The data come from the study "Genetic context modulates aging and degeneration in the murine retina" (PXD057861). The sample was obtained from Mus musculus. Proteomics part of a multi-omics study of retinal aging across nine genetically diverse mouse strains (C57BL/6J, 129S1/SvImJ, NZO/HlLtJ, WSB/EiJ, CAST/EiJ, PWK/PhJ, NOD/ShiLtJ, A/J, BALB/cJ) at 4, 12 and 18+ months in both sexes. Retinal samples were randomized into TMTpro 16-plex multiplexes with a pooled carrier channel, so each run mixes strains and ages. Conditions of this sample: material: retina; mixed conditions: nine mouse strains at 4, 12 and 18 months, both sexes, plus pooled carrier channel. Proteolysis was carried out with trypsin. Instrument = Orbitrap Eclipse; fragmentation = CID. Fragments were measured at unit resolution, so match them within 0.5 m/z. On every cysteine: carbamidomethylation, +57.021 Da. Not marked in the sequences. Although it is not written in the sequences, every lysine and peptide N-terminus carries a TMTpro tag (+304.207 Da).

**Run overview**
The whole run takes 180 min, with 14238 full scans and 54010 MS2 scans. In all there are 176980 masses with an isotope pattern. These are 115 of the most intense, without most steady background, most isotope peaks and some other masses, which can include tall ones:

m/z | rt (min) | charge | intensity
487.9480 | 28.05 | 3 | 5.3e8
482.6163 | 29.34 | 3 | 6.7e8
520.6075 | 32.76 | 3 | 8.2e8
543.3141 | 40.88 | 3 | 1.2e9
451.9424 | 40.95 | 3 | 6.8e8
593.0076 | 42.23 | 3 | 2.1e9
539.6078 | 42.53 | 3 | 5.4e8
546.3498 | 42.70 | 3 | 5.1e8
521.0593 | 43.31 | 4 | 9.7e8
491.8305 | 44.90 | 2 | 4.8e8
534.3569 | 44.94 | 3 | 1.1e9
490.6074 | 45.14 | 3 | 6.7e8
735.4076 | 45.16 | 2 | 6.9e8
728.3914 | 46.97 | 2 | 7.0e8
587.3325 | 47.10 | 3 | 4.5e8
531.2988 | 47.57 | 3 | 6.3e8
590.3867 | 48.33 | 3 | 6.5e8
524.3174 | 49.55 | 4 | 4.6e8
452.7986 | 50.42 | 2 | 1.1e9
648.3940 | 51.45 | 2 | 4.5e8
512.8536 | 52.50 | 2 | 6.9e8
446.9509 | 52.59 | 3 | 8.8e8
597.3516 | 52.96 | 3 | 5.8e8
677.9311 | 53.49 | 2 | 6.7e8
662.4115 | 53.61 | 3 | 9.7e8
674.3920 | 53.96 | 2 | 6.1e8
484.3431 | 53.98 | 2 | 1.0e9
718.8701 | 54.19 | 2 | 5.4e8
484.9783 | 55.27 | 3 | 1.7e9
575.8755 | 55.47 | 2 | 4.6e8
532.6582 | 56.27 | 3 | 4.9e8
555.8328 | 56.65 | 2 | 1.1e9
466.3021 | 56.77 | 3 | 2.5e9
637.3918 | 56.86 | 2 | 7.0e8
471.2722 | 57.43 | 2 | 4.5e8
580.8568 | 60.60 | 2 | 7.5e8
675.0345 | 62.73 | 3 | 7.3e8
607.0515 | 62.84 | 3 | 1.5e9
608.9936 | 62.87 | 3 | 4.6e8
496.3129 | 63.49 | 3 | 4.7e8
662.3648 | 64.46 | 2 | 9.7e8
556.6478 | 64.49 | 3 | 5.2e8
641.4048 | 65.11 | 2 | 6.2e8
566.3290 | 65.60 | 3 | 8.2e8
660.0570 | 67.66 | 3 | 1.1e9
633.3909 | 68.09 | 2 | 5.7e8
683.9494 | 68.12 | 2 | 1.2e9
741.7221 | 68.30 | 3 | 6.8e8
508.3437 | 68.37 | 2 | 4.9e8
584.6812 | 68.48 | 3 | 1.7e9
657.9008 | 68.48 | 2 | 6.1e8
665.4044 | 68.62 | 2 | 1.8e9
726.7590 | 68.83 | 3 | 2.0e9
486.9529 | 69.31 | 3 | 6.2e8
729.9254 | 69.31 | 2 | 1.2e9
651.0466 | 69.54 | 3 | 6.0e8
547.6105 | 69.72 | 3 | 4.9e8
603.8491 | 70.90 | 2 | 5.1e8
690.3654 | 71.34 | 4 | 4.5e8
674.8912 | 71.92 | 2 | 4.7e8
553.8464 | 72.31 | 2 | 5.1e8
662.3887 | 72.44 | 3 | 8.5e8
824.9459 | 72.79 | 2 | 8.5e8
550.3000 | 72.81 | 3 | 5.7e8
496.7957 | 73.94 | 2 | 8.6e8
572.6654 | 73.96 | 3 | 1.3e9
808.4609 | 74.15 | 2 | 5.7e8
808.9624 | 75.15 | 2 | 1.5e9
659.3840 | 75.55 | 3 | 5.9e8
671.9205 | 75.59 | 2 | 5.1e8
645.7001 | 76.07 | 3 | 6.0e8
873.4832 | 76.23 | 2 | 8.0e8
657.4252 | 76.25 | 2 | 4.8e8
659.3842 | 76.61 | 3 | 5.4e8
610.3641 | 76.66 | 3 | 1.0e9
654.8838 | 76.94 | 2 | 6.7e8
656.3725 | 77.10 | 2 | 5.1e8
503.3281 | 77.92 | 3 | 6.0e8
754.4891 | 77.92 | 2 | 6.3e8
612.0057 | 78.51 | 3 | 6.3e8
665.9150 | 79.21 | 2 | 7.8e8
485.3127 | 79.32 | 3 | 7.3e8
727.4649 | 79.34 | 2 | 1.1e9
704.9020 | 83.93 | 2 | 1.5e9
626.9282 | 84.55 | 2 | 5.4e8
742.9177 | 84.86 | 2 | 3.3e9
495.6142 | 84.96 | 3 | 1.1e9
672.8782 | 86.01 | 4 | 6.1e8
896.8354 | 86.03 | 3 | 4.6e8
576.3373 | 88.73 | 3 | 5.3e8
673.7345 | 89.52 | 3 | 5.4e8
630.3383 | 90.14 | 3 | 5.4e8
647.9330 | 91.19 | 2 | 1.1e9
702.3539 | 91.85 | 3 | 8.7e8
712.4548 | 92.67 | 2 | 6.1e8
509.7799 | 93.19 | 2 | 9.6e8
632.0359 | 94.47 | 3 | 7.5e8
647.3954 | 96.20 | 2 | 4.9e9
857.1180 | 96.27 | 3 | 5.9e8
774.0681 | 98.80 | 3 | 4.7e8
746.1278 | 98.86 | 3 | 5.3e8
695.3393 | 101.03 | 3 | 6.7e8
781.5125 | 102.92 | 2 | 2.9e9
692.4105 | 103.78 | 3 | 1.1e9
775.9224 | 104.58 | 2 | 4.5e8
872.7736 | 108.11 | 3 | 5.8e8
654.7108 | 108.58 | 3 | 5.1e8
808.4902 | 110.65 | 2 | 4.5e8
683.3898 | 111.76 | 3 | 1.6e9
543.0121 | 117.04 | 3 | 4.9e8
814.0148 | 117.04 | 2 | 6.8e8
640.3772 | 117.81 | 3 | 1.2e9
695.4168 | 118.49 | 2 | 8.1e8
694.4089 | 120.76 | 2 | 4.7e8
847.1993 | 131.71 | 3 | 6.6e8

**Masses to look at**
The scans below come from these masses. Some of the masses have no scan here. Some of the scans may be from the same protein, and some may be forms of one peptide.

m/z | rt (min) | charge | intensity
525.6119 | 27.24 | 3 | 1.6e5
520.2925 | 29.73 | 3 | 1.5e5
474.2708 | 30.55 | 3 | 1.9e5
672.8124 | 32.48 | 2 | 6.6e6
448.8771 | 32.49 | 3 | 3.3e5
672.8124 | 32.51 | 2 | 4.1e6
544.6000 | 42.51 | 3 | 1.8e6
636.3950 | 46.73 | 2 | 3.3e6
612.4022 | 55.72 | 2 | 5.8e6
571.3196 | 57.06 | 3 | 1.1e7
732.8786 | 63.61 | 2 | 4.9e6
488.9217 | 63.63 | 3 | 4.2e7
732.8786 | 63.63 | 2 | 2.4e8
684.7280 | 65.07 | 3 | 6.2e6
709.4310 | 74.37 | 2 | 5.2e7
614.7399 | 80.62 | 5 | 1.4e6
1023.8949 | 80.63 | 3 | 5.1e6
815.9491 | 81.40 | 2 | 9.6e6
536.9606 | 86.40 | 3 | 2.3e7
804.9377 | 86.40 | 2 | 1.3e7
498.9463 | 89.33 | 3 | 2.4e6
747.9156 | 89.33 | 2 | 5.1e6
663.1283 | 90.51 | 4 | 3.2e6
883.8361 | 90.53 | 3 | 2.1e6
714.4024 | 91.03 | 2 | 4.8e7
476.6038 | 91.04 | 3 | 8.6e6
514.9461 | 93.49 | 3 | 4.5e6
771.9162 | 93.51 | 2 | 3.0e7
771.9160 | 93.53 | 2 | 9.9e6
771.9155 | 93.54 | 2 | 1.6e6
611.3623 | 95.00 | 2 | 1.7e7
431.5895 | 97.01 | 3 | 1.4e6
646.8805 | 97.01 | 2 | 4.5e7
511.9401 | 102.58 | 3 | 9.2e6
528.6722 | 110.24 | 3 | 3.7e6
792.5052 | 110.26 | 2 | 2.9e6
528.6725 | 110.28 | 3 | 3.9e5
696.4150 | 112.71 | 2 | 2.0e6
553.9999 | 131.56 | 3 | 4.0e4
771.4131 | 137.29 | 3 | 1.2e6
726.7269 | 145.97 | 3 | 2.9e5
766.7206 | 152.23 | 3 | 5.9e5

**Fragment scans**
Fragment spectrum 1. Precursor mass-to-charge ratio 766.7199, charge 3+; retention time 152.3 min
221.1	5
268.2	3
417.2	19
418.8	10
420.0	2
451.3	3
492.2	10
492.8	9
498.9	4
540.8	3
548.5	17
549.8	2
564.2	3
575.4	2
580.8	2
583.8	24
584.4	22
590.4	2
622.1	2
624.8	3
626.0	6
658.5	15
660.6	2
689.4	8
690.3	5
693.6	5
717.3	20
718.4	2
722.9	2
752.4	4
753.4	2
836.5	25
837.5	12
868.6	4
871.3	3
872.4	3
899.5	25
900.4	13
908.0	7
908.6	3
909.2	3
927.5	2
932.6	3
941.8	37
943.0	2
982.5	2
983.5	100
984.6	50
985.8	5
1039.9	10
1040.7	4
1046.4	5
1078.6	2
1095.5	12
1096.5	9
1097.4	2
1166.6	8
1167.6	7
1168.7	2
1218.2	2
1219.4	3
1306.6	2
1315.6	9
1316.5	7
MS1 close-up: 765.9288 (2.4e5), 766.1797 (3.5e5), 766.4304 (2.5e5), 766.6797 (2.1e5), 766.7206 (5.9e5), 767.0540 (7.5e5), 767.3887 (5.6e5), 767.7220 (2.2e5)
Potential peptides:
#1 AVDVFFPPEAQNDFPVAM (very strong)
Protein: Clathrin heavy chain 1 (Cltc, Q68FD5)
Matched peaks: 221.1 y2; 417.2 y4; 418.8 b5(2+); 492.2 b6(2+); 564.2 y5; 590.4 b3; 689.4 b4; 836.5 b5; 837.5 b5 13C; 932.6 b14-18(2+); 941.8 b14(2+); 983.5 b6; 984.6 b6 13C; 1039.9 b16(2+); 1306.6 b9; 1315.6 y12; 1316.5 y12 13C

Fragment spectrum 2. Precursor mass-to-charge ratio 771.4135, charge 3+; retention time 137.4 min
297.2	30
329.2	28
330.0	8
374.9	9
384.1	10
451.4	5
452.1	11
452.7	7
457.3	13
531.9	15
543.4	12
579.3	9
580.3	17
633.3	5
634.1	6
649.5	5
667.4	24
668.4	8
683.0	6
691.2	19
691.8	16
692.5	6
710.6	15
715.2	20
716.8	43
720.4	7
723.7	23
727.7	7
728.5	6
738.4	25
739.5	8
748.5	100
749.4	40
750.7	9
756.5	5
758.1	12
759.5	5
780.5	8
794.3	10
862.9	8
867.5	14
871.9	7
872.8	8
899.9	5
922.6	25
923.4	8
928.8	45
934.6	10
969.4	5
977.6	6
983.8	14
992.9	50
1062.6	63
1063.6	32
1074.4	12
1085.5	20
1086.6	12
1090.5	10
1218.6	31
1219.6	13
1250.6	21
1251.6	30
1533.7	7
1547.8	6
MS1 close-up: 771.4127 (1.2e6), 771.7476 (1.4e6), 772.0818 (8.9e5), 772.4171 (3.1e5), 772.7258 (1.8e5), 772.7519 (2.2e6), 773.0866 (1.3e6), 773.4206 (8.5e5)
Potential peptides:
#1 FQSVPAQPGQTSPLLQYF (very strong)
Protein: Clathrin heavy chain 1 (Cltc, Q68FD5)
Matched peaks: 329.2 y2; 457.3 y3; 531.9 b7(2+); 580.3 b2; 649.5 b3-18; 667.4 b3; 668.4 b3 13C; 723.7 b11(2+); 738.4 a4; 748.5 b4-18; 749.4 b4-18 13C; 758.1 b12-18(2+); 780.5 y6; 867.5 y7; 871.9 b14(2+); 928.8 b15(2+); 934.6 b6; 983.8 b16-18(2+); 992.9 b16(2+); 1062.6 b7; 1063.6 b7 13C; 1074.4 b17(2+); 1250.6 y11

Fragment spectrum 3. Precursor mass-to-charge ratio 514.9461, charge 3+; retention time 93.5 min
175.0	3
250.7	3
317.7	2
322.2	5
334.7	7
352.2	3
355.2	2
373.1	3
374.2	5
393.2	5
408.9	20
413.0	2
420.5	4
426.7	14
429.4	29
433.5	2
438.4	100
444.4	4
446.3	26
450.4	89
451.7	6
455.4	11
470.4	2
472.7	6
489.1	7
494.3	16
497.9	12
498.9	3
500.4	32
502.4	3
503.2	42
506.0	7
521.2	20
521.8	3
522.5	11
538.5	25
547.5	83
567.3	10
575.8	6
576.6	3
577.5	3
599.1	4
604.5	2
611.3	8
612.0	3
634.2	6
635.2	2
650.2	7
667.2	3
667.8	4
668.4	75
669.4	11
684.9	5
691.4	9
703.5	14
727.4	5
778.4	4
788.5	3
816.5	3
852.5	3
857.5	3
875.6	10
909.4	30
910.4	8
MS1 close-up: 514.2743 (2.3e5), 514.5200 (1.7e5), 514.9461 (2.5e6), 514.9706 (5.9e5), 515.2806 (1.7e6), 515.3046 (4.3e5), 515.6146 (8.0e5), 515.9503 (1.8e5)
Potential peptides:
#1 DFTPSGIAGAFR (very strong)
Protein: ATP synthase F(0) complex subunit f, mitochondrial (Atp5mf, P56135)
Matched peaks: 175.0 y1; 317.7 y6(2+); 322.2 y2; 393.2 y3; 429.4 y9-18(2+); 438.4 y9(2+); 446.3 b6-18(2+); 450.4 y4; 455.4 b6(2+); 503.2 y5-18 or b7-18(2+); 521.2 y5; 538.5 b8-18(2+); 547.5 b8(2+); 567.3 b2; 634.2 y6; 635.2 y6 13C; 668.4 b3; 669.4 b3 13C; 691.4 y7; 778.4 y8; 852.5 b5; 875.6 y9; 909.4 b6; 910.4 b6 13C

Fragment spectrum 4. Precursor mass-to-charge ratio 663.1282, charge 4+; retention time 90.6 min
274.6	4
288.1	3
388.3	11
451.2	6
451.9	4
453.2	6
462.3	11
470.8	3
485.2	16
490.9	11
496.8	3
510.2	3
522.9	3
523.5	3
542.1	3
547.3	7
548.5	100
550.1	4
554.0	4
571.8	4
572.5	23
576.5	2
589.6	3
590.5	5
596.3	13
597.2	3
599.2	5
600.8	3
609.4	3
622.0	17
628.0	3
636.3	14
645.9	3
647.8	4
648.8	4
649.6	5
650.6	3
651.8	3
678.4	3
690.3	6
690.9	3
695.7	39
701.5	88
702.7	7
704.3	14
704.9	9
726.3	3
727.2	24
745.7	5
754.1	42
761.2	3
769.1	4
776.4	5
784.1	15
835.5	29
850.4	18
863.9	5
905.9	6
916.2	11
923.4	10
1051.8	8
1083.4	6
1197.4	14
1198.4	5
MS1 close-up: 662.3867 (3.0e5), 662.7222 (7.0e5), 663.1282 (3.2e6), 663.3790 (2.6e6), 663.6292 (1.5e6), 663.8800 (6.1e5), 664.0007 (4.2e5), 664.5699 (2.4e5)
Potential peptides:
#1 ELDNFCNPIVYKPK (very strong)
Protein: Heat shock 70 kDa protein 4L (Hspa4l, P48722)
Matched peaks: 451.2 y1; 462.3 b5(2+); 485.2 y7(3+); 490.9 y3(2+); 547.3 b2; 548.5 y2; 572.5 y4(2+); 599.2 b7(2+); 622.0 y5(2+); 647.8 b8(2+); 678.4 y6(2+); 695.7 b9-18(2+) or y12-18(3+); 704.3 b9(2+); 727.2 y7(2+); 754.1 b10(2+); 776.4 b4; 784.1 y8(2+); 835.5 b11(2+); 863.9 y9(2+); 923.4 b5; 1083.4 b6; 1197.4 b7; 1198.4 b7 13C

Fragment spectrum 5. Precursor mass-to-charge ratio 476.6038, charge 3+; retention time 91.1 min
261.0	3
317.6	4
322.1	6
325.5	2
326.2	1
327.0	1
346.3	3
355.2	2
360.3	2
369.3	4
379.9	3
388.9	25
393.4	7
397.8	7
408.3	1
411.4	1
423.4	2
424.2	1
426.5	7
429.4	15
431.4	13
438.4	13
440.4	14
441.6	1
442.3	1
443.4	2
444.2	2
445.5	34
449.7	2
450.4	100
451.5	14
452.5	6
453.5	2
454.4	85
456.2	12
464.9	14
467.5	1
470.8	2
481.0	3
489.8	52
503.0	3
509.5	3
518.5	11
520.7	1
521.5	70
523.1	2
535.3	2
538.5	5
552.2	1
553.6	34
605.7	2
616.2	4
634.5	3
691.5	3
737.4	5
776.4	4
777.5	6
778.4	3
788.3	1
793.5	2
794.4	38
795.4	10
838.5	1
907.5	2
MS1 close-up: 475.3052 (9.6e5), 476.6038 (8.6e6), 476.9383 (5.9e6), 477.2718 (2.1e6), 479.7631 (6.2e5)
Relative to scan 3, this peptide measures about 115.03 Da lighter. Recurring here: scan 3's y3, y4, y5, y6, y7 and y9(2+). Moved by the same mass, divided by the ion's charge: scan 3's b3 to 553.6 (b2 here), b5 to 737.4 (b4 here), b6 to 794.4 (b5 here), b8(2+) to 489.8 (b7(2+) here).
Potential peptides:
#1 FTPSGIAGAFR (very strong)
Protein: ATP synthase F(0) complex subunit f, mitochondrial (Atp5mf, P56135)
Matched peaks: 346.3 y7(2+); 388.9 b5-18(2+); 393.4 y3; 429.4 y9-18(2+); 438.4 y9(2+); 445.5 b6-18(2+); 450.4 y4; 451.5 y4 13C; 454.4 b6(2+); 489.8 b7(2+); 518.5 b8(2+); 521.5 y5; 553.6 b2; 634.5 y6; 691.5 y7; 737.4 b4; 794.4 b5; 795.4 b5 13C; 907.5 b6

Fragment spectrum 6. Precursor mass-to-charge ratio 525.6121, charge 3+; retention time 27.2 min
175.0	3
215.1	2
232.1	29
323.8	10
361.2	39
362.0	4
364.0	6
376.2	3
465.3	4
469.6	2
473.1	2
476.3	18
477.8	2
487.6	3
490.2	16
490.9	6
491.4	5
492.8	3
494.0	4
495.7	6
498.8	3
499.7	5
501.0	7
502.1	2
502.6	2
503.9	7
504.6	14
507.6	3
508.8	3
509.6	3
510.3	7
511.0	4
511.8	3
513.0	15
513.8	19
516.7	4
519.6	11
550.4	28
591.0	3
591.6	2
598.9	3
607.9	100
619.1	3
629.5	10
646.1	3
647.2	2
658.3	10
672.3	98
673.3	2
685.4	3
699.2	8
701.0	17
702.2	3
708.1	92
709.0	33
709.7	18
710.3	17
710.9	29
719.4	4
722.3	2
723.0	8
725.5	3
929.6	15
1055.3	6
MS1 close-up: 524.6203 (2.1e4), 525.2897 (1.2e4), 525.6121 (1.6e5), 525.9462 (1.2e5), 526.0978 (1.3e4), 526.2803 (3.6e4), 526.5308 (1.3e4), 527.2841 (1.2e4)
Potential peptides:
#1 ANRPLQDDEGR (very strong)
Protein: U5 small nuclear ribonucleoprotein 200 kDa helicase (Snrnp200, Q6P4T2)
Matched peaks: 175.0 y1; 232.1 y2; 323.8 b3(2+); 361.2 y3; 362.0 y3 13C; 376.2 b1; 465.3 y8(2+); 476.3 y4; 490.2 b2; 492.8 b6(2+); 519.6 prec-18(3+); 550.4 b7(2+); 607.9 b8(2+); 629.5 b3-17; 672.3 b9(2+); 701.0 b10(2+); 719.4 y6; 725.5 b4-18; 929.6 y8

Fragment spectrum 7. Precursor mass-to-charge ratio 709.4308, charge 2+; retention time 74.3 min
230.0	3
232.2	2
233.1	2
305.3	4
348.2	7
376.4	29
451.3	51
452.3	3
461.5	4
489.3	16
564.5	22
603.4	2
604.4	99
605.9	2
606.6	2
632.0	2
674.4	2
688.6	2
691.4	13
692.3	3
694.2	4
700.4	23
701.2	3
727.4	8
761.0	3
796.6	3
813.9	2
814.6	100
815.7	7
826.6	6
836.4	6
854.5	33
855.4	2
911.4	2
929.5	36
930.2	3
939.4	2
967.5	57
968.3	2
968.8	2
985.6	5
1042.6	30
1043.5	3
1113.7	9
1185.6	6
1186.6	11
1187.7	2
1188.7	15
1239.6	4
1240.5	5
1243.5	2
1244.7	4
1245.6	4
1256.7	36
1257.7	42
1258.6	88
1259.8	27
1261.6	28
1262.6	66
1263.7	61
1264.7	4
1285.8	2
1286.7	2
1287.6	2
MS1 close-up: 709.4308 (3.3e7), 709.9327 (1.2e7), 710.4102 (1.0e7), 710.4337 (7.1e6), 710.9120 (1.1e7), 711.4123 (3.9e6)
Potential peptides:
#1 AIDSYIK (very strong)
Protein: Clathrin heavy chain 1 (Cltc, Q68FD5)
Matched peaks: 348.2 a1; 376.4 b1; 451.3 y1; 452.3 y1 13C; 461.5 a2; 489.3 b2; 564.5 y2; 604.4 b3; 691.4 b4; 692.3 b4 13C; 700.4 prec-18(2+); 727.4 y3; 796.6 y4-18; 814.6 y4; 815.7 y4 13C; 826.6 a5; 836.4 b5-18; 854.5 b5; 855.4 b5 13C; 929.5 y5; 967.5 b6; 968.3 b6 13C; 1042.6 y6; 1043.5 y6 13C

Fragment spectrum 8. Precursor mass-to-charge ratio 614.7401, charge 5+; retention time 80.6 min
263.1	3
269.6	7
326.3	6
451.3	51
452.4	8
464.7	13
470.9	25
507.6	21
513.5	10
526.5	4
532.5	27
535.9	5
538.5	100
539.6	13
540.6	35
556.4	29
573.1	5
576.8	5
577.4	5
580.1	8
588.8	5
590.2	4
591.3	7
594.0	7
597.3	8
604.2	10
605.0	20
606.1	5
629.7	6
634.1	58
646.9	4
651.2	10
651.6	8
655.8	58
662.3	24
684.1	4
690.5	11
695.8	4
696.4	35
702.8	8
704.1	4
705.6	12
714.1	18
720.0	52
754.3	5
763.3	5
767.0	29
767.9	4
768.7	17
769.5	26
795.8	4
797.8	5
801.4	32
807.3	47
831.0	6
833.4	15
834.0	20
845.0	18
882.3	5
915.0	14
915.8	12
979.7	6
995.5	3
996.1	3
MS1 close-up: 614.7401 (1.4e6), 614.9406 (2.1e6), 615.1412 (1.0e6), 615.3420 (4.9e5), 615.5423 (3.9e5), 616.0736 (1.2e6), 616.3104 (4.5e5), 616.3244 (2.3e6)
Potential peptides:
#1 KQTIENSQGAYQEAFDISK (very strong)
Protein: 14-3-3 protein theta (Ywhaq, P68254)
Matched peaks: 451.3 y1; 452.4 y1 13C; 538.5 y2; 539.6 y2 13C; 540.6 b4(2+); 605.0 b5(2+); 651.6 y3; 662.3 b6(2+); 702.8 y9(2+); 705.6 b7(2+); 767.0 y11(2+); 769.5 b8(2+); 831.0 y12(2+); 833.4 b10(2+); 915.0 b11(2+); 996.1 y15(2+)

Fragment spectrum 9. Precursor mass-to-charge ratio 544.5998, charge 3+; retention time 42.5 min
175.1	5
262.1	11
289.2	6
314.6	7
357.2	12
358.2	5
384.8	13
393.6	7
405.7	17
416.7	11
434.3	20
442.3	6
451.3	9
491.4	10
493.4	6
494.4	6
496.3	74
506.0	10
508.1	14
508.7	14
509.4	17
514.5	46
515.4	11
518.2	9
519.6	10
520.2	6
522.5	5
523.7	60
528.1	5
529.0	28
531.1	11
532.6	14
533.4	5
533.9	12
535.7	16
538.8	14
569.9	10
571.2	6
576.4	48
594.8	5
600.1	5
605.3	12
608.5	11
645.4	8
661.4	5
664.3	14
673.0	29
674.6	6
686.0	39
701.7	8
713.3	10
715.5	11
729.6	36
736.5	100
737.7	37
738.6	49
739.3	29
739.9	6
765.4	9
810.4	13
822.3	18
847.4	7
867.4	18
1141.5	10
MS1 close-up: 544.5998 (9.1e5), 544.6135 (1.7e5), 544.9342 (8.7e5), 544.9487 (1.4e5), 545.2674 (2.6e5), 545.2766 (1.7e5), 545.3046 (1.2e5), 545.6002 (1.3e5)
Potential peptides:
#1 WGGCGPHCQLR (very strong)
Protein: Histone-lysine N-methyltransferase KMT5C (Kmt5c, Q6Q783)
Matched peaks: 175.1 y1; 357.2 y5(2+); 405.7 y6(2+); 434.3 y7(2+); 451.3 b6-18(2+); 491.4 b1; 514.5 y8(2+); 529.0 b7(2+); 538.8 prec-18(3+); 571.2 y10(2+); 576.4 y4; 605.3 b3; 673.0 b9(2+); 713.3 y5; 729.6 b10(2+); 765.4 b4; 810.4 y6; 822.3 b5; 867.4 y7; 1141.5 y10

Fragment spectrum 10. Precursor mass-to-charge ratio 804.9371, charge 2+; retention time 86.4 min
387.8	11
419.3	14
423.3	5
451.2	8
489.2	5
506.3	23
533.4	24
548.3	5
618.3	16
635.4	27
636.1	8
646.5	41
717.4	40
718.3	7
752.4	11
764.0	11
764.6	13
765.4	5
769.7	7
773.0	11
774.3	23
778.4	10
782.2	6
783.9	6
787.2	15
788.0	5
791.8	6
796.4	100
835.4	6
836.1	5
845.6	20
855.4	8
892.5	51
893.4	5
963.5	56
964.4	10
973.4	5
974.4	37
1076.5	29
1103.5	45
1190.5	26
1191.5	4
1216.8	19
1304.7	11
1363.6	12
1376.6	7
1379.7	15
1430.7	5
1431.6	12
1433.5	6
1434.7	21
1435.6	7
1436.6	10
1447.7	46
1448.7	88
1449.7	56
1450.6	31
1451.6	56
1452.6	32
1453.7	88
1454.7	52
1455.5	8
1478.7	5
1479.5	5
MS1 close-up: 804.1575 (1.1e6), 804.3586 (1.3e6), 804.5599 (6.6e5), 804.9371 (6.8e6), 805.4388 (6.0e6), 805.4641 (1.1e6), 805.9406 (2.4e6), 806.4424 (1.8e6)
Potential peptides:
#1 NNLAGAEELFAR (very strong)
Protein: Clathrin heavy chain 1 (Cltc, Q68FD5)
Matched peaks: 419.3 b1; 489.2 y4-17; 506.3 y4; 533.4 b2; 618.3 a3 or y5-17; 635.4 y5; 646.5 b3; 717.4 b4; 718.3 b4 13C; 774.3 b5; 796.4 prec-18(2+); 835.4 y7; 845.6 b6; 892.5 y8; 893.4 y8 13C; 963.5 y9; 964.4 y9 13C; 974.4 b7; 1076.5 y10; 1103.5 b8; 1190.5 y11; 1191.5 y11 13C; 1216.8 b9; 1363.6 b10; 1434.7 b11; 1435.6 b11 13C

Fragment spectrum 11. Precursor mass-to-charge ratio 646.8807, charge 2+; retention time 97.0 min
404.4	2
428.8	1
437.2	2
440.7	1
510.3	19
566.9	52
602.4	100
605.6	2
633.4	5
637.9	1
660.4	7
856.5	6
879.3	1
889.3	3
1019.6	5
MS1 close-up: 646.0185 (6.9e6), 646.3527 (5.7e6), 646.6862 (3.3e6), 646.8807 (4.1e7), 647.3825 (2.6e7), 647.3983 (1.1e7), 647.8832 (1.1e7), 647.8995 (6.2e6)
Potential peptides:
#1 VGAGAPVYLAA (strong)
Protein: Histone H2AX (H2ax, P27661) (or a close relative)
Matched peaks: 404.4 b1; 437.2 y4; 510.3 b8(2+); 633.4 y6; 660.4 b5; 856.5 b7; 1019.6 b8

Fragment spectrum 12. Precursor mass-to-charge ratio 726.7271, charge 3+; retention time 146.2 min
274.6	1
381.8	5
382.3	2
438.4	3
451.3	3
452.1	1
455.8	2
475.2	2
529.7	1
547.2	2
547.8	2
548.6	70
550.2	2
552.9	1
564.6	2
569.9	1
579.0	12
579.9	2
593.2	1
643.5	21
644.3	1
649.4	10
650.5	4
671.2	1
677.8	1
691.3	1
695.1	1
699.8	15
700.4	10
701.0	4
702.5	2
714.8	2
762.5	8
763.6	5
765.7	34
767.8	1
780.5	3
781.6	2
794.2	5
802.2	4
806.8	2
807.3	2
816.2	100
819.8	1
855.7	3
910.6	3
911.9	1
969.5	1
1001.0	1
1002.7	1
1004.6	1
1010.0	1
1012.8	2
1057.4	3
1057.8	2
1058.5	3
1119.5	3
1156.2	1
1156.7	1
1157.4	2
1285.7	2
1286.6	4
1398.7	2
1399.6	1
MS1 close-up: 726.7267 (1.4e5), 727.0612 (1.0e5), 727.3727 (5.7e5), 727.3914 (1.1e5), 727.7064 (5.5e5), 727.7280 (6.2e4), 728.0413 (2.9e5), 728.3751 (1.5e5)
Potential peptides:
#1 VDFEDFVELMTPK (very strong)
Protein: Calcium-binding protein 5 (Cabp5, Q9JLK3)
Matched peaks: 451.3 y1; 452.1 y1 13C; 548.6 y2; 579.0 b7(2+); 643.5 b8(2+); 649.4 y3; 650.5 y3 13C; 699.8 b9(2+); 762.5 y4-18; 765.7 b10(2+); 780.5 y4; 781.6 y4 13C; 816.2 b11(2+); 855.7 b12-18(2+); 910.6 b5; 1057.4 b6; 1285.7 b8

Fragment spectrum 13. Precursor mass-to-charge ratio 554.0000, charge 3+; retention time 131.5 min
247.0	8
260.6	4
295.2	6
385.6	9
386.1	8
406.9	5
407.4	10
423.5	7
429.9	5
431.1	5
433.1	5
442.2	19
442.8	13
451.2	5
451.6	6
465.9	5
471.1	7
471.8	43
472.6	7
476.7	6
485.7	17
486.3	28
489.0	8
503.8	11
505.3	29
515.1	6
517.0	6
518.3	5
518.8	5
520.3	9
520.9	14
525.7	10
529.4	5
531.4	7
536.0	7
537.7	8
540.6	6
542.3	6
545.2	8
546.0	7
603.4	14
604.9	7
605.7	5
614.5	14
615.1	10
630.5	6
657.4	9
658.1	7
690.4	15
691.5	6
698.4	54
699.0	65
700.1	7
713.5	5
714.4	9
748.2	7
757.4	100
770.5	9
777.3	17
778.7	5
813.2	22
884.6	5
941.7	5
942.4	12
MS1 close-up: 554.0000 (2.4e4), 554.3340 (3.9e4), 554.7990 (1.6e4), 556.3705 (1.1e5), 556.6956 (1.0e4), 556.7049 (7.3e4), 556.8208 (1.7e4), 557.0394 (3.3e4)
Potential peptides:
#1 IAPALISSGISVVE (strong)
Protein: Gamma-enolase (Eno2, P17183)
Matched peaks: 247.0 y2; 486.3 b7(2+); 603.4 y6; 614.5 b10(2+); 657.4 b4; 690.4 y7; 691.5 y7 13C; 698.4 b12-18(2+); 757.4 b13(2+); 770.5 b5

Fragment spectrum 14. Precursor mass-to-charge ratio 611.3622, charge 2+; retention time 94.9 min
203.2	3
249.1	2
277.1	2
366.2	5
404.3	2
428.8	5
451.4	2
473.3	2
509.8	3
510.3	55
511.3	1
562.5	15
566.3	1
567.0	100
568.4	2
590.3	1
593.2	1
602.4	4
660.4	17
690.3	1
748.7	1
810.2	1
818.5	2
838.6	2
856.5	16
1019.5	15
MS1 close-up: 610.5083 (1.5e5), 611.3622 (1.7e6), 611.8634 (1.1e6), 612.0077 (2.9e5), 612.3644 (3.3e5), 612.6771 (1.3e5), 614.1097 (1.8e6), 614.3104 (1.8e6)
Compared with scan 11, this peptide measures about 71.04 Da lighter. The peaks in common include that scan's b1, b5, b7 and b8. Shifted by that mass: scan 11's y4 to 366.2 (y3 here), y6 to 562.5 (y5 here).
Potential peptides:
#1 VGAGAPVYLA (very strong)
Protein: Histone H2AX (H2ax, P27661) (or a close relative)
Matched peaks: 203.2 y2; 366.2 y3; 404.3 b1; 562.5 y5; 602.4 prec-18(2+); 660.4 b5; 818.5 y9; 838.6 b7-18; 856.5 b7; 1019.5 b8

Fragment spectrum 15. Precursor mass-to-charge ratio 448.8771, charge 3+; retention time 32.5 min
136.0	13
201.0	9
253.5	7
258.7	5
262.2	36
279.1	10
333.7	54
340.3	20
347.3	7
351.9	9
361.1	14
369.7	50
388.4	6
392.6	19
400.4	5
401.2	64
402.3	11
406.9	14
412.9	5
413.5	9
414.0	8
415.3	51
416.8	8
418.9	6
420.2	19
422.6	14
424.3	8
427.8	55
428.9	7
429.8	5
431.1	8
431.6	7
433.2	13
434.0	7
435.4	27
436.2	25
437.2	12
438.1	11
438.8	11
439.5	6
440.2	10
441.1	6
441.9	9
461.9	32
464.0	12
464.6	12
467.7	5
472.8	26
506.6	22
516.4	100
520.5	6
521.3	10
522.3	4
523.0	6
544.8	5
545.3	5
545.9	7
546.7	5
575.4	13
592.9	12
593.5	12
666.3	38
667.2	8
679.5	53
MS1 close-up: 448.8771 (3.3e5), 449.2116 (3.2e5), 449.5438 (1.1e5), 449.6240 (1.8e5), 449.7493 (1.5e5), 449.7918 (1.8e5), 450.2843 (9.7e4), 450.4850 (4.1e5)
Potential peptides:
#1 SNCYDPER (strong)
Protein: Clathrin heavy chain 1 (Cltc, Q68FD5)
Matched peaks: 136.0 imm(Y); 258.7 y4(2+); 340.3 y5(2+); 401.2 y3; 402.3 y3 13C; 415.3 b4(2+); 420.2 y6(2+); 464.0 b5-18(2+); 472.8 b5(2+); 506.6 b2; 516.4 y4; 521.3 b6(2+); 666.3 b3; 667.2 b3 13C; 679.5 y5

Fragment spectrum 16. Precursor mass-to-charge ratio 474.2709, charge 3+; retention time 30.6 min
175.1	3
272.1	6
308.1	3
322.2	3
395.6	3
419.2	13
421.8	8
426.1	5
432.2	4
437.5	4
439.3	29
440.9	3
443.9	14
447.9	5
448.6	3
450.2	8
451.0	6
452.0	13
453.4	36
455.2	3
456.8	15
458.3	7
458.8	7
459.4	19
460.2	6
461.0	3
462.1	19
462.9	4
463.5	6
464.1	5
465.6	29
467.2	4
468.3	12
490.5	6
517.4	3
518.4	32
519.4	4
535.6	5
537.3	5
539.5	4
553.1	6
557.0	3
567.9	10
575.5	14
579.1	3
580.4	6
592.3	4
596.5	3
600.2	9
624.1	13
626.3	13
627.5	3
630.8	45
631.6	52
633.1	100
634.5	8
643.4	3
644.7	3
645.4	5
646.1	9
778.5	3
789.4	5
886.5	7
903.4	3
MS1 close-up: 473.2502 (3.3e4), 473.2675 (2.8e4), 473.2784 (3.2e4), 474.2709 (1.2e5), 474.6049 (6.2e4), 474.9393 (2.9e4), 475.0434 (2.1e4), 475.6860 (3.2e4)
Potential peptides:
#1 NVPYSQRPR (very strong)
Protein: Plexin-A2 (Plxna2, P70207)
Matched peaks: 175.1 y1; 272.1 y2; 322.2 y5(2+); 419.2 b1; 452.0 y7(2+); 468.3 prec-18(3+); 518.4 b2; 519.4 b2 13C; 575.5 b7(2+); 624.1 b8(2+); 626.3 y5-17; 627.5 y5-17 13C; 643.4 y5; 778.5 b4; 903.4 y7

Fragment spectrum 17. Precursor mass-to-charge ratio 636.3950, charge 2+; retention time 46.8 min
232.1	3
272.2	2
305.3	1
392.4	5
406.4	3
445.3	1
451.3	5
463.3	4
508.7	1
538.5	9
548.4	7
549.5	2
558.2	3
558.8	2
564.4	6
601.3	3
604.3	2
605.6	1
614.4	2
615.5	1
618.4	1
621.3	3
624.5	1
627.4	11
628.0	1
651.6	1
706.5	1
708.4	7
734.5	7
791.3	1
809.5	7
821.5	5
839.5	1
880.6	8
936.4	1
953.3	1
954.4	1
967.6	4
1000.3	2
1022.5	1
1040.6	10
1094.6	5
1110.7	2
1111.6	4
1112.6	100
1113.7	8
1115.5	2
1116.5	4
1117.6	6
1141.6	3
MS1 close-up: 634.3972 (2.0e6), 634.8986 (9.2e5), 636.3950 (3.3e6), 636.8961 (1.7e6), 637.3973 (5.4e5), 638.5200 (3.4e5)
Potential peptides:
#1 SATGLSK (very strong)
Protein: Splicing factor U2AF 65 kDa subunit (U2af2, P26369)
Matched peaks: 392.4 b1; 451.3 y1; 463.3 b2; 538.5 y2; 564.4 b3; 621.3 b4; 627.4 prec-18(2+); 708.4 y4; 734.5 b5; 809.5 y5; 821.5 b6; 880.6 y6

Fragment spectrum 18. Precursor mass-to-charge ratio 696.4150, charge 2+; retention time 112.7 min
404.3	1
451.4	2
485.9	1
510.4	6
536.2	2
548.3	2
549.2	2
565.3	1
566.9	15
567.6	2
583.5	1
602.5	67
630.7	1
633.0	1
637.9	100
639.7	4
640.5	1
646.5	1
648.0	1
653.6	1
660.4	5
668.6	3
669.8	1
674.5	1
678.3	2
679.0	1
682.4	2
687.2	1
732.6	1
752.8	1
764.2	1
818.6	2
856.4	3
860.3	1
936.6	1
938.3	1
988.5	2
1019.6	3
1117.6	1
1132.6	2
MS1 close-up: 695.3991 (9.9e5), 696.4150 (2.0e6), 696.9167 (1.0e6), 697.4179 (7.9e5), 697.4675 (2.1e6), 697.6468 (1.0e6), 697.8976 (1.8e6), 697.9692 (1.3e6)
Relative to scan 11, this peptide measures about 99.07 Da heavier. The peaks in common include that scan's b5, b7 and b8.
Potential peptides:
#1 VGAGAPVYLAAV (strong)
Protein: Histone H2AX (H2ax, P27661) (or a close relative)
Matched peaks: 566.9 b9(2+); 660.4 b5; 856.4 b7; 1019.6 b8; 1132.6 b9

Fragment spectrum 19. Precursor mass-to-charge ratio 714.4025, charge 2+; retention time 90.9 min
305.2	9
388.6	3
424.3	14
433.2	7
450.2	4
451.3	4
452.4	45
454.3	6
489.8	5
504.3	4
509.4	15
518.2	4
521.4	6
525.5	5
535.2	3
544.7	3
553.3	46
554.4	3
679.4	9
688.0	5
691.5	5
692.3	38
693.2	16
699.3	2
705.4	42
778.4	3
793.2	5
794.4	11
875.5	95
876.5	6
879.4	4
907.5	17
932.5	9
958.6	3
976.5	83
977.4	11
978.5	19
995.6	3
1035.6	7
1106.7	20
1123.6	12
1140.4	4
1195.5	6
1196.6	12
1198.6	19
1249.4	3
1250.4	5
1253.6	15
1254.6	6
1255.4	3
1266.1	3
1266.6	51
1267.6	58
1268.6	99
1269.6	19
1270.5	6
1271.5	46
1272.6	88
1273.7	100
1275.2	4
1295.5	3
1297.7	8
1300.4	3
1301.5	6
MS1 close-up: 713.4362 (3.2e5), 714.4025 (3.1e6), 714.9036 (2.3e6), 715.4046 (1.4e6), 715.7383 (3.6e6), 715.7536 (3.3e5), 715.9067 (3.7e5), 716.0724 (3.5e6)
Same neutral mass as scan 5, at another charge and at about the same time. Recurring here: scan 5's b2, b5, b6, y4, y5 and y7.
Potential peptides:
#1 FTPSGIAGAFR (very strong)
Protein: ATP synthase F(0) complex subunit f, mitochondrial (Atp5mf, P56135)
Matched peaks: 305.2 y2-17; 424.3 a1; 433.2 y4-17; 450.2 y4; 452.4 b1; 504.3 y5-17; 521.4 y5; 553.3 b2; 554.4 b2 13C; 691.5 y7; 705.4 prec-18(2+); 778.4 y8; 794.4 b5; 875.5 y9; 876.5 y9 13C; 907.5 b6; 958.6 y10-18; 976.5 y10; 977.4 y10 13C; 978.5 b7; 1035.6 b8; 1106.7 b9; 1253.6 b10; 1254.6 b10 13C

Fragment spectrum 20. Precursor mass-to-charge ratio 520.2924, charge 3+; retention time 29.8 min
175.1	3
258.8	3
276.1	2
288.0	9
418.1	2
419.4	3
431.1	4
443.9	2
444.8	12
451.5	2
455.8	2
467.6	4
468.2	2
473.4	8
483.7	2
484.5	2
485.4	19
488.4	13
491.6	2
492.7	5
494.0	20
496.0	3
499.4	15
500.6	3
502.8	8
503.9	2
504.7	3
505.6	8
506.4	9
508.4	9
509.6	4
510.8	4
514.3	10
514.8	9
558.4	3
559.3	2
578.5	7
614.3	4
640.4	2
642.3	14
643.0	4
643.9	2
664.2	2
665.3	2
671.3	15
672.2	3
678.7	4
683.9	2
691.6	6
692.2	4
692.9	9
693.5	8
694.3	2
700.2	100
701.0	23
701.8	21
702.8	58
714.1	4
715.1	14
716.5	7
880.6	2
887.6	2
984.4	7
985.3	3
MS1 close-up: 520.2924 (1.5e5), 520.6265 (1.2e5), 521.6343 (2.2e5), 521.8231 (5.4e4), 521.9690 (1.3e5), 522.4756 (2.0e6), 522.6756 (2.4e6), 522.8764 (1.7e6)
Potential peptides:
#1 NRPSEGPLQTR (very strong)
Protein: Clathrin heavy chain 1 (Cltc, Q68FD5)
Matched peaks: 175.1 y1; 288.0 b2(2+); 419.4 b1; 473.4 b6(2+); 499.4 y4-18; 500.6 y4-18 13C; 514.3 prec-18(3+); 558.4 b2-17; 578.5 b8(2+); 614.3 y5; 642.3 b9(2+); 671.3 y6; 692.9 b10(2+); 984.4 y9; 985.3 y9 13C

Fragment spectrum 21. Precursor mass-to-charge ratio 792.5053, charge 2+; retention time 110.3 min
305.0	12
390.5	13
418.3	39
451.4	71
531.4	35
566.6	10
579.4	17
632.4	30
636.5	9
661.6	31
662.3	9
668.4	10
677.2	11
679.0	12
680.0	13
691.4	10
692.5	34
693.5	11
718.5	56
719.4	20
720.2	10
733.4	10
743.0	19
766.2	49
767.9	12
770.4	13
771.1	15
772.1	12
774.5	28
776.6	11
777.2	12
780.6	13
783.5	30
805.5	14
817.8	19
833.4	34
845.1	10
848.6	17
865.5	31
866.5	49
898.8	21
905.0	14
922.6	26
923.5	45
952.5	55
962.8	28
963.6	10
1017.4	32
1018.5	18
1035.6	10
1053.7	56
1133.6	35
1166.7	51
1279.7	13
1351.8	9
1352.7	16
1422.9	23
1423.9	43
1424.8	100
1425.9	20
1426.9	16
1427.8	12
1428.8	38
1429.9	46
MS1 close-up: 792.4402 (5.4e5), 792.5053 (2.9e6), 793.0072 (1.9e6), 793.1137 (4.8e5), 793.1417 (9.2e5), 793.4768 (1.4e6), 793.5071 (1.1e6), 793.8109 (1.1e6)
Potential peptides:
#1 LLTSFGPLK (very strong)
Protein: Splicing factor U2AF 65 kDa subunit (U2af2, P26369)
Matched peaks: 418.3 b1; 451.4 y1; 531.4 b2; 632.4 b3; 661.6 y3; 718.5 y4; 783.5 prec-18(2+); 848.6 b5-18 or y5-17; 865.5 y5; 866.5 b5; 923.5 b6; 952.5 y6; 1035.6 y7-18; 1053.7 y7; 1133.6 b8; 1166.7 y8

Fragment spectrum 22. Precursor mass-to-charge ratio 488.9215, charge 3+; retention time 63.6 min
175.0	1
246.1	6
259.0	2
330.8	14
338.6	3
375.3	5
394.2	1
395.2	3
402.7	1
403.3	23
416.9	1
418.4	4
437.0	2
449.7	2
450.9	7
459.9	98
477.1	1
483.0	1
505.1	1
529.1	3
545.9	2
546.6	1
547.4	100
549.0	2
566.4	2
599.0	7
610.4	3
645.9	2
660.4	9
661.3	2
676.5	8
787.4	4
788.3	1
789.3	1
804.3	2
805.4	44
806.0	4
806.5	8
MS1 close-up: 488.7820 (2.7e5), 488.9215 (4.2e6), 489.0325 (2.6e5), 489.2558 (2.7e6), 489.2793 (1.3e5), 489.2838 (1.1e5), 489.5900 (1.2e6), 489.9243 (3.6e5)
Potential peptides:
#1 IEEELGDEAR (very strong)
Protein: Gamma-enolase (Eno2, P17183)
Matched peaks: 330.8 y6(2+); 375.3 y3; 395.2 y7(2+); 403.3 b4(2+); 418.4 b1; 459.9 y8(2+) or b5(2+); 547.4 y5 or b2; 610.4 b8(2+); 645.9 b9(2+); 660.4 y6; 661.3 y6 13C; 676.5 b3; 787.4 b4-18; 788.3 b4-18 13C; 805.4 b4

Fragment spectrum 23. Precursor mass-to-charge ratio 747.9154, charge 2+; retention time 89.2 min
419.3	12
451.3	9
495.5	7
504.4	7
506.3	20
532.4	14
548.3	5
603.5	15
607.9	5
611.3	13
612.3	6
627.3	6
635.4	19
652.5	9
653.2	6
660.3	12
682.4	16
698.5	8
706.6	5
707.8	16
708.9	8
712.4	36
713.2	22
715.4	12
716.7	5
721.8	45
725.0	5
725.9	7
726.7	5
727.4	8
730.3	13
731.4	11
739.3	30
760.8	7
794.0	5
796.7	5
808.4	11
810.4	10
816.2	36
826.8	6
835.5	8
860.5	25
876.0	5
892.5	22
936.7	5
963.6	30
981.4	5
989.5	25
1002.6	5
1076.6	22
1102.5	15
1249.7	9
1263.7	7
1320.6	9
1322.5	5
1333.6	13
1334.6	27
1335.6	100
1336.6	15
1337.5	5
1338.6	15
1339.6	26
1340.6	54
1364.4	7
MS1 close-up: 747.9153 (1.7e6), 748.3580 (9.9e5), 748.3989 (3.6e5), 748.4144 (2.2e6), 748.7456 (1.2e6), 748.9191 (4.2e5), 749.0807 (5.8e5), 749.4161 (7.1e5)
Relative to scan 10, this peptide measures about 114.04 Da lighter. Recurring here: that scan's b1, y4, y5, y7, y8, y9 and y10. Moved by the same mass: that scan's b3 to 532.4 (b2 here), b4 to 603.5 (b3 here), b5 to 660.3 (b4 here), b7 to 860.5 (b6 here), b8 to 989.5 (b7 here).
Potential peptides:
#1 NLAGAEELFAR (very strong)
Protein: Clathrin heavy chain 1 (Cltc, Q68FD5)
Matched peaks: 419.3 b1; 504.4 a2; 506.3 y4; 532.4 b2; 603.5 b3; 635.4 y5; 660.3 b4; 739.3 prec-18(2+); 835.5 y7; 860.5 b6; 892.5 y8; 963.6 y9; 989.5 b7; 1076.6 y10; 1102.5 b8; 1249.7 b9; 1320.6 b10

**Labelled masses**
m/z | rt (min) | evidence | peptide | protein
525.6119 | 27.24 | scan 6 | ANRPLQDDEGR | Snrnp200
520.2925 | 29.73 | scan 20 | NRPSEGPLQTR | Cltc
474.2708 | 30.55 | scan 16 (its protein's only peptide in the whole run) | NVPYSQRPR | Plxna2 (rests on one peptide)
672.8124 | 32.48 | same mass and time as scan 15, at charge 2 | SNCYDPER | Cltc
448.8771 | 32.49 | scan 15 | SNCYDPER | Cltc
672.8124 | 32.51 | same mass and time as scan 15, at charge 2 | SNCYDPER | Cltc
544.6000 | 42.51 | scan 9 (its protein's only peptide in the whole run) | WGGCGPHCQLR | Kmt5c (rests on one peptide)
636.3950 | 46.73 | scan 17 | SATGLSK | U2af2
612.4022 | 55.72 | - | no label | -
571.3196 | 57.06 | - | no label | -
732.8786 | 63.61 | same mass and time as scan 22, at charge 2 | IEEELGDEAR | Eno2
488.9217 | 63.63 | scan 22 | IEEELGDEAR | Eno2
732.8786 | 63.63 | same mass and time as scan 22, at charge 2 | IEEELGDEAR | Eno2
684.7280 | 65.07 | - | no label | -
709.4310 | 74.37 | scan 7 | AIDSYIK | Cltc
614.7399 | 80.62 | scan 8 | KQTIENSQGAYQEAFDISK | Ywhaq
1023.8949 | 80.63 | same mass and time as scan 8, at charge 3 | KQTIENSQGAYQEAFDISK | Ywhaq
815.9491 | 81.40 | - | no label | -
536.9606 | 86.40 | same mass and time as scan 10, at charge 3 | NNLAGAEELFAR | Cltc
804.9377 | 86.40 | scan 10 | NNLAGAEELFAR | Cltc
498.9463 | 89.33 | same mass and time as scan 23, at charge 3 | NLAGAEELFAR | Cltc
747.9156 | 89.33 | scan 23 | NLAGAEELFAR | Cltc
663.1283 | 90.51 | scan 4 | ELDNFCNPIVYKPK | Hspa4l
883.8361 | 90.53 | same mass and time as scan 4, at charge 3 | ELDNFCNPIVYKPK | Hspa4l
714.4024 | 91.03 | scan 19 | FTPSGIAGAFR | Atp5mf
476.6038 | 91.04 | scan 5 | FTPSGIAGAFR | Atp5mf
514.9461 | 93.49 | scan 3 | DFTPSGIAGAFR | Atp5mf
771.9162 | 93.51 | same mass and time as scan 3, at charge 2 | DFTPSGIAGAFR | Atp5mf
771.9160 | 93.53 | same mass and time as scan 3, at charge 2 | DFTPSGIAGAFR | Atp5mf
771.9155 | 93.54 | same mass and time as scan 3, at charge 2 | DFTPSGIAGAFR | Atp5mf
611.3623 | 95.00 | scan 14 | VGAGAPVYLA | H2ax (or a close relative)
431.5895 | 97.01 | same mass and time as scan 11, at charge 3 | VGAGAPVYLAA | H2ax (or a close relative)
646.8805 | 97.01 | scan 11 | VGAGAPVYLAA | H2ax (or a close relative)
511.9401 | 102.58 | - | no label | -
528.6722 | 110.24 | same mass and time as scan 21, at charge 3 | LLTSFGPLK | U2af2
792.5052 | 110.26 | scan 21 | LLTSFGPLK | U2af2
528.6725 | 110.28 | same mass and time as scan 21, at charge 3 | LLTSFGPLK | U2af2
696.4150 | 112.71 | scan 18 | VGAGAPVYLAAV | H2ax (or a close relative)
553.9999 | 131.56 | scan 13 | IAPALISSGISVVE | Eno2
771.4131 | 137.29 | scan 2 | FQSVPAQPGQTSPLLQYF | Cltc
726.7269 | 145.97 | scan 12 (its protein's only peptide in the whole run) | VDFEDFVELMTPK | Cabp5 (rests on one peptide)
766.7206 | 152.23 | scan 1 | AVDVFFPPEAQNDFPVAM | Cltc

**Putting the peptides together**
- Scans 1, 2, 7, 10, 15, 20 and 23: 7 peptides of Clathrin heavy chain 1 (Cltc, Q68FD5). These scans cover residues 247-264, 355-366, 401-418, 573-583, 751-758 and 1124-1130 of its 1675 residues.
- Scans 3, 5 and 19: 2 peptides of ATP synthase F(0) complex subunit f, mitochondrial (Atp5mf, P56135). These scans cover residues 28-39 of its 88 residues.
- Scans 11, 14 and 18: 3 peptides of Histone H2AX (H2ax, P27661). These scans cover residues 44-55 of its 143 residues. Each could also come from a close relative.
- Scans 13 and 22: 2 peptides of Gamma-enolase (Eno2, P17183). These scans cover residues 73-86 and 413-422 of its 434 residues.
- Scans 17 and 21: 2 peptides of Splicing factor U2AF 65 kDa subunit (U2af2, P26369). These scans cover residues 278-286 and 294-300 of its 475 residues.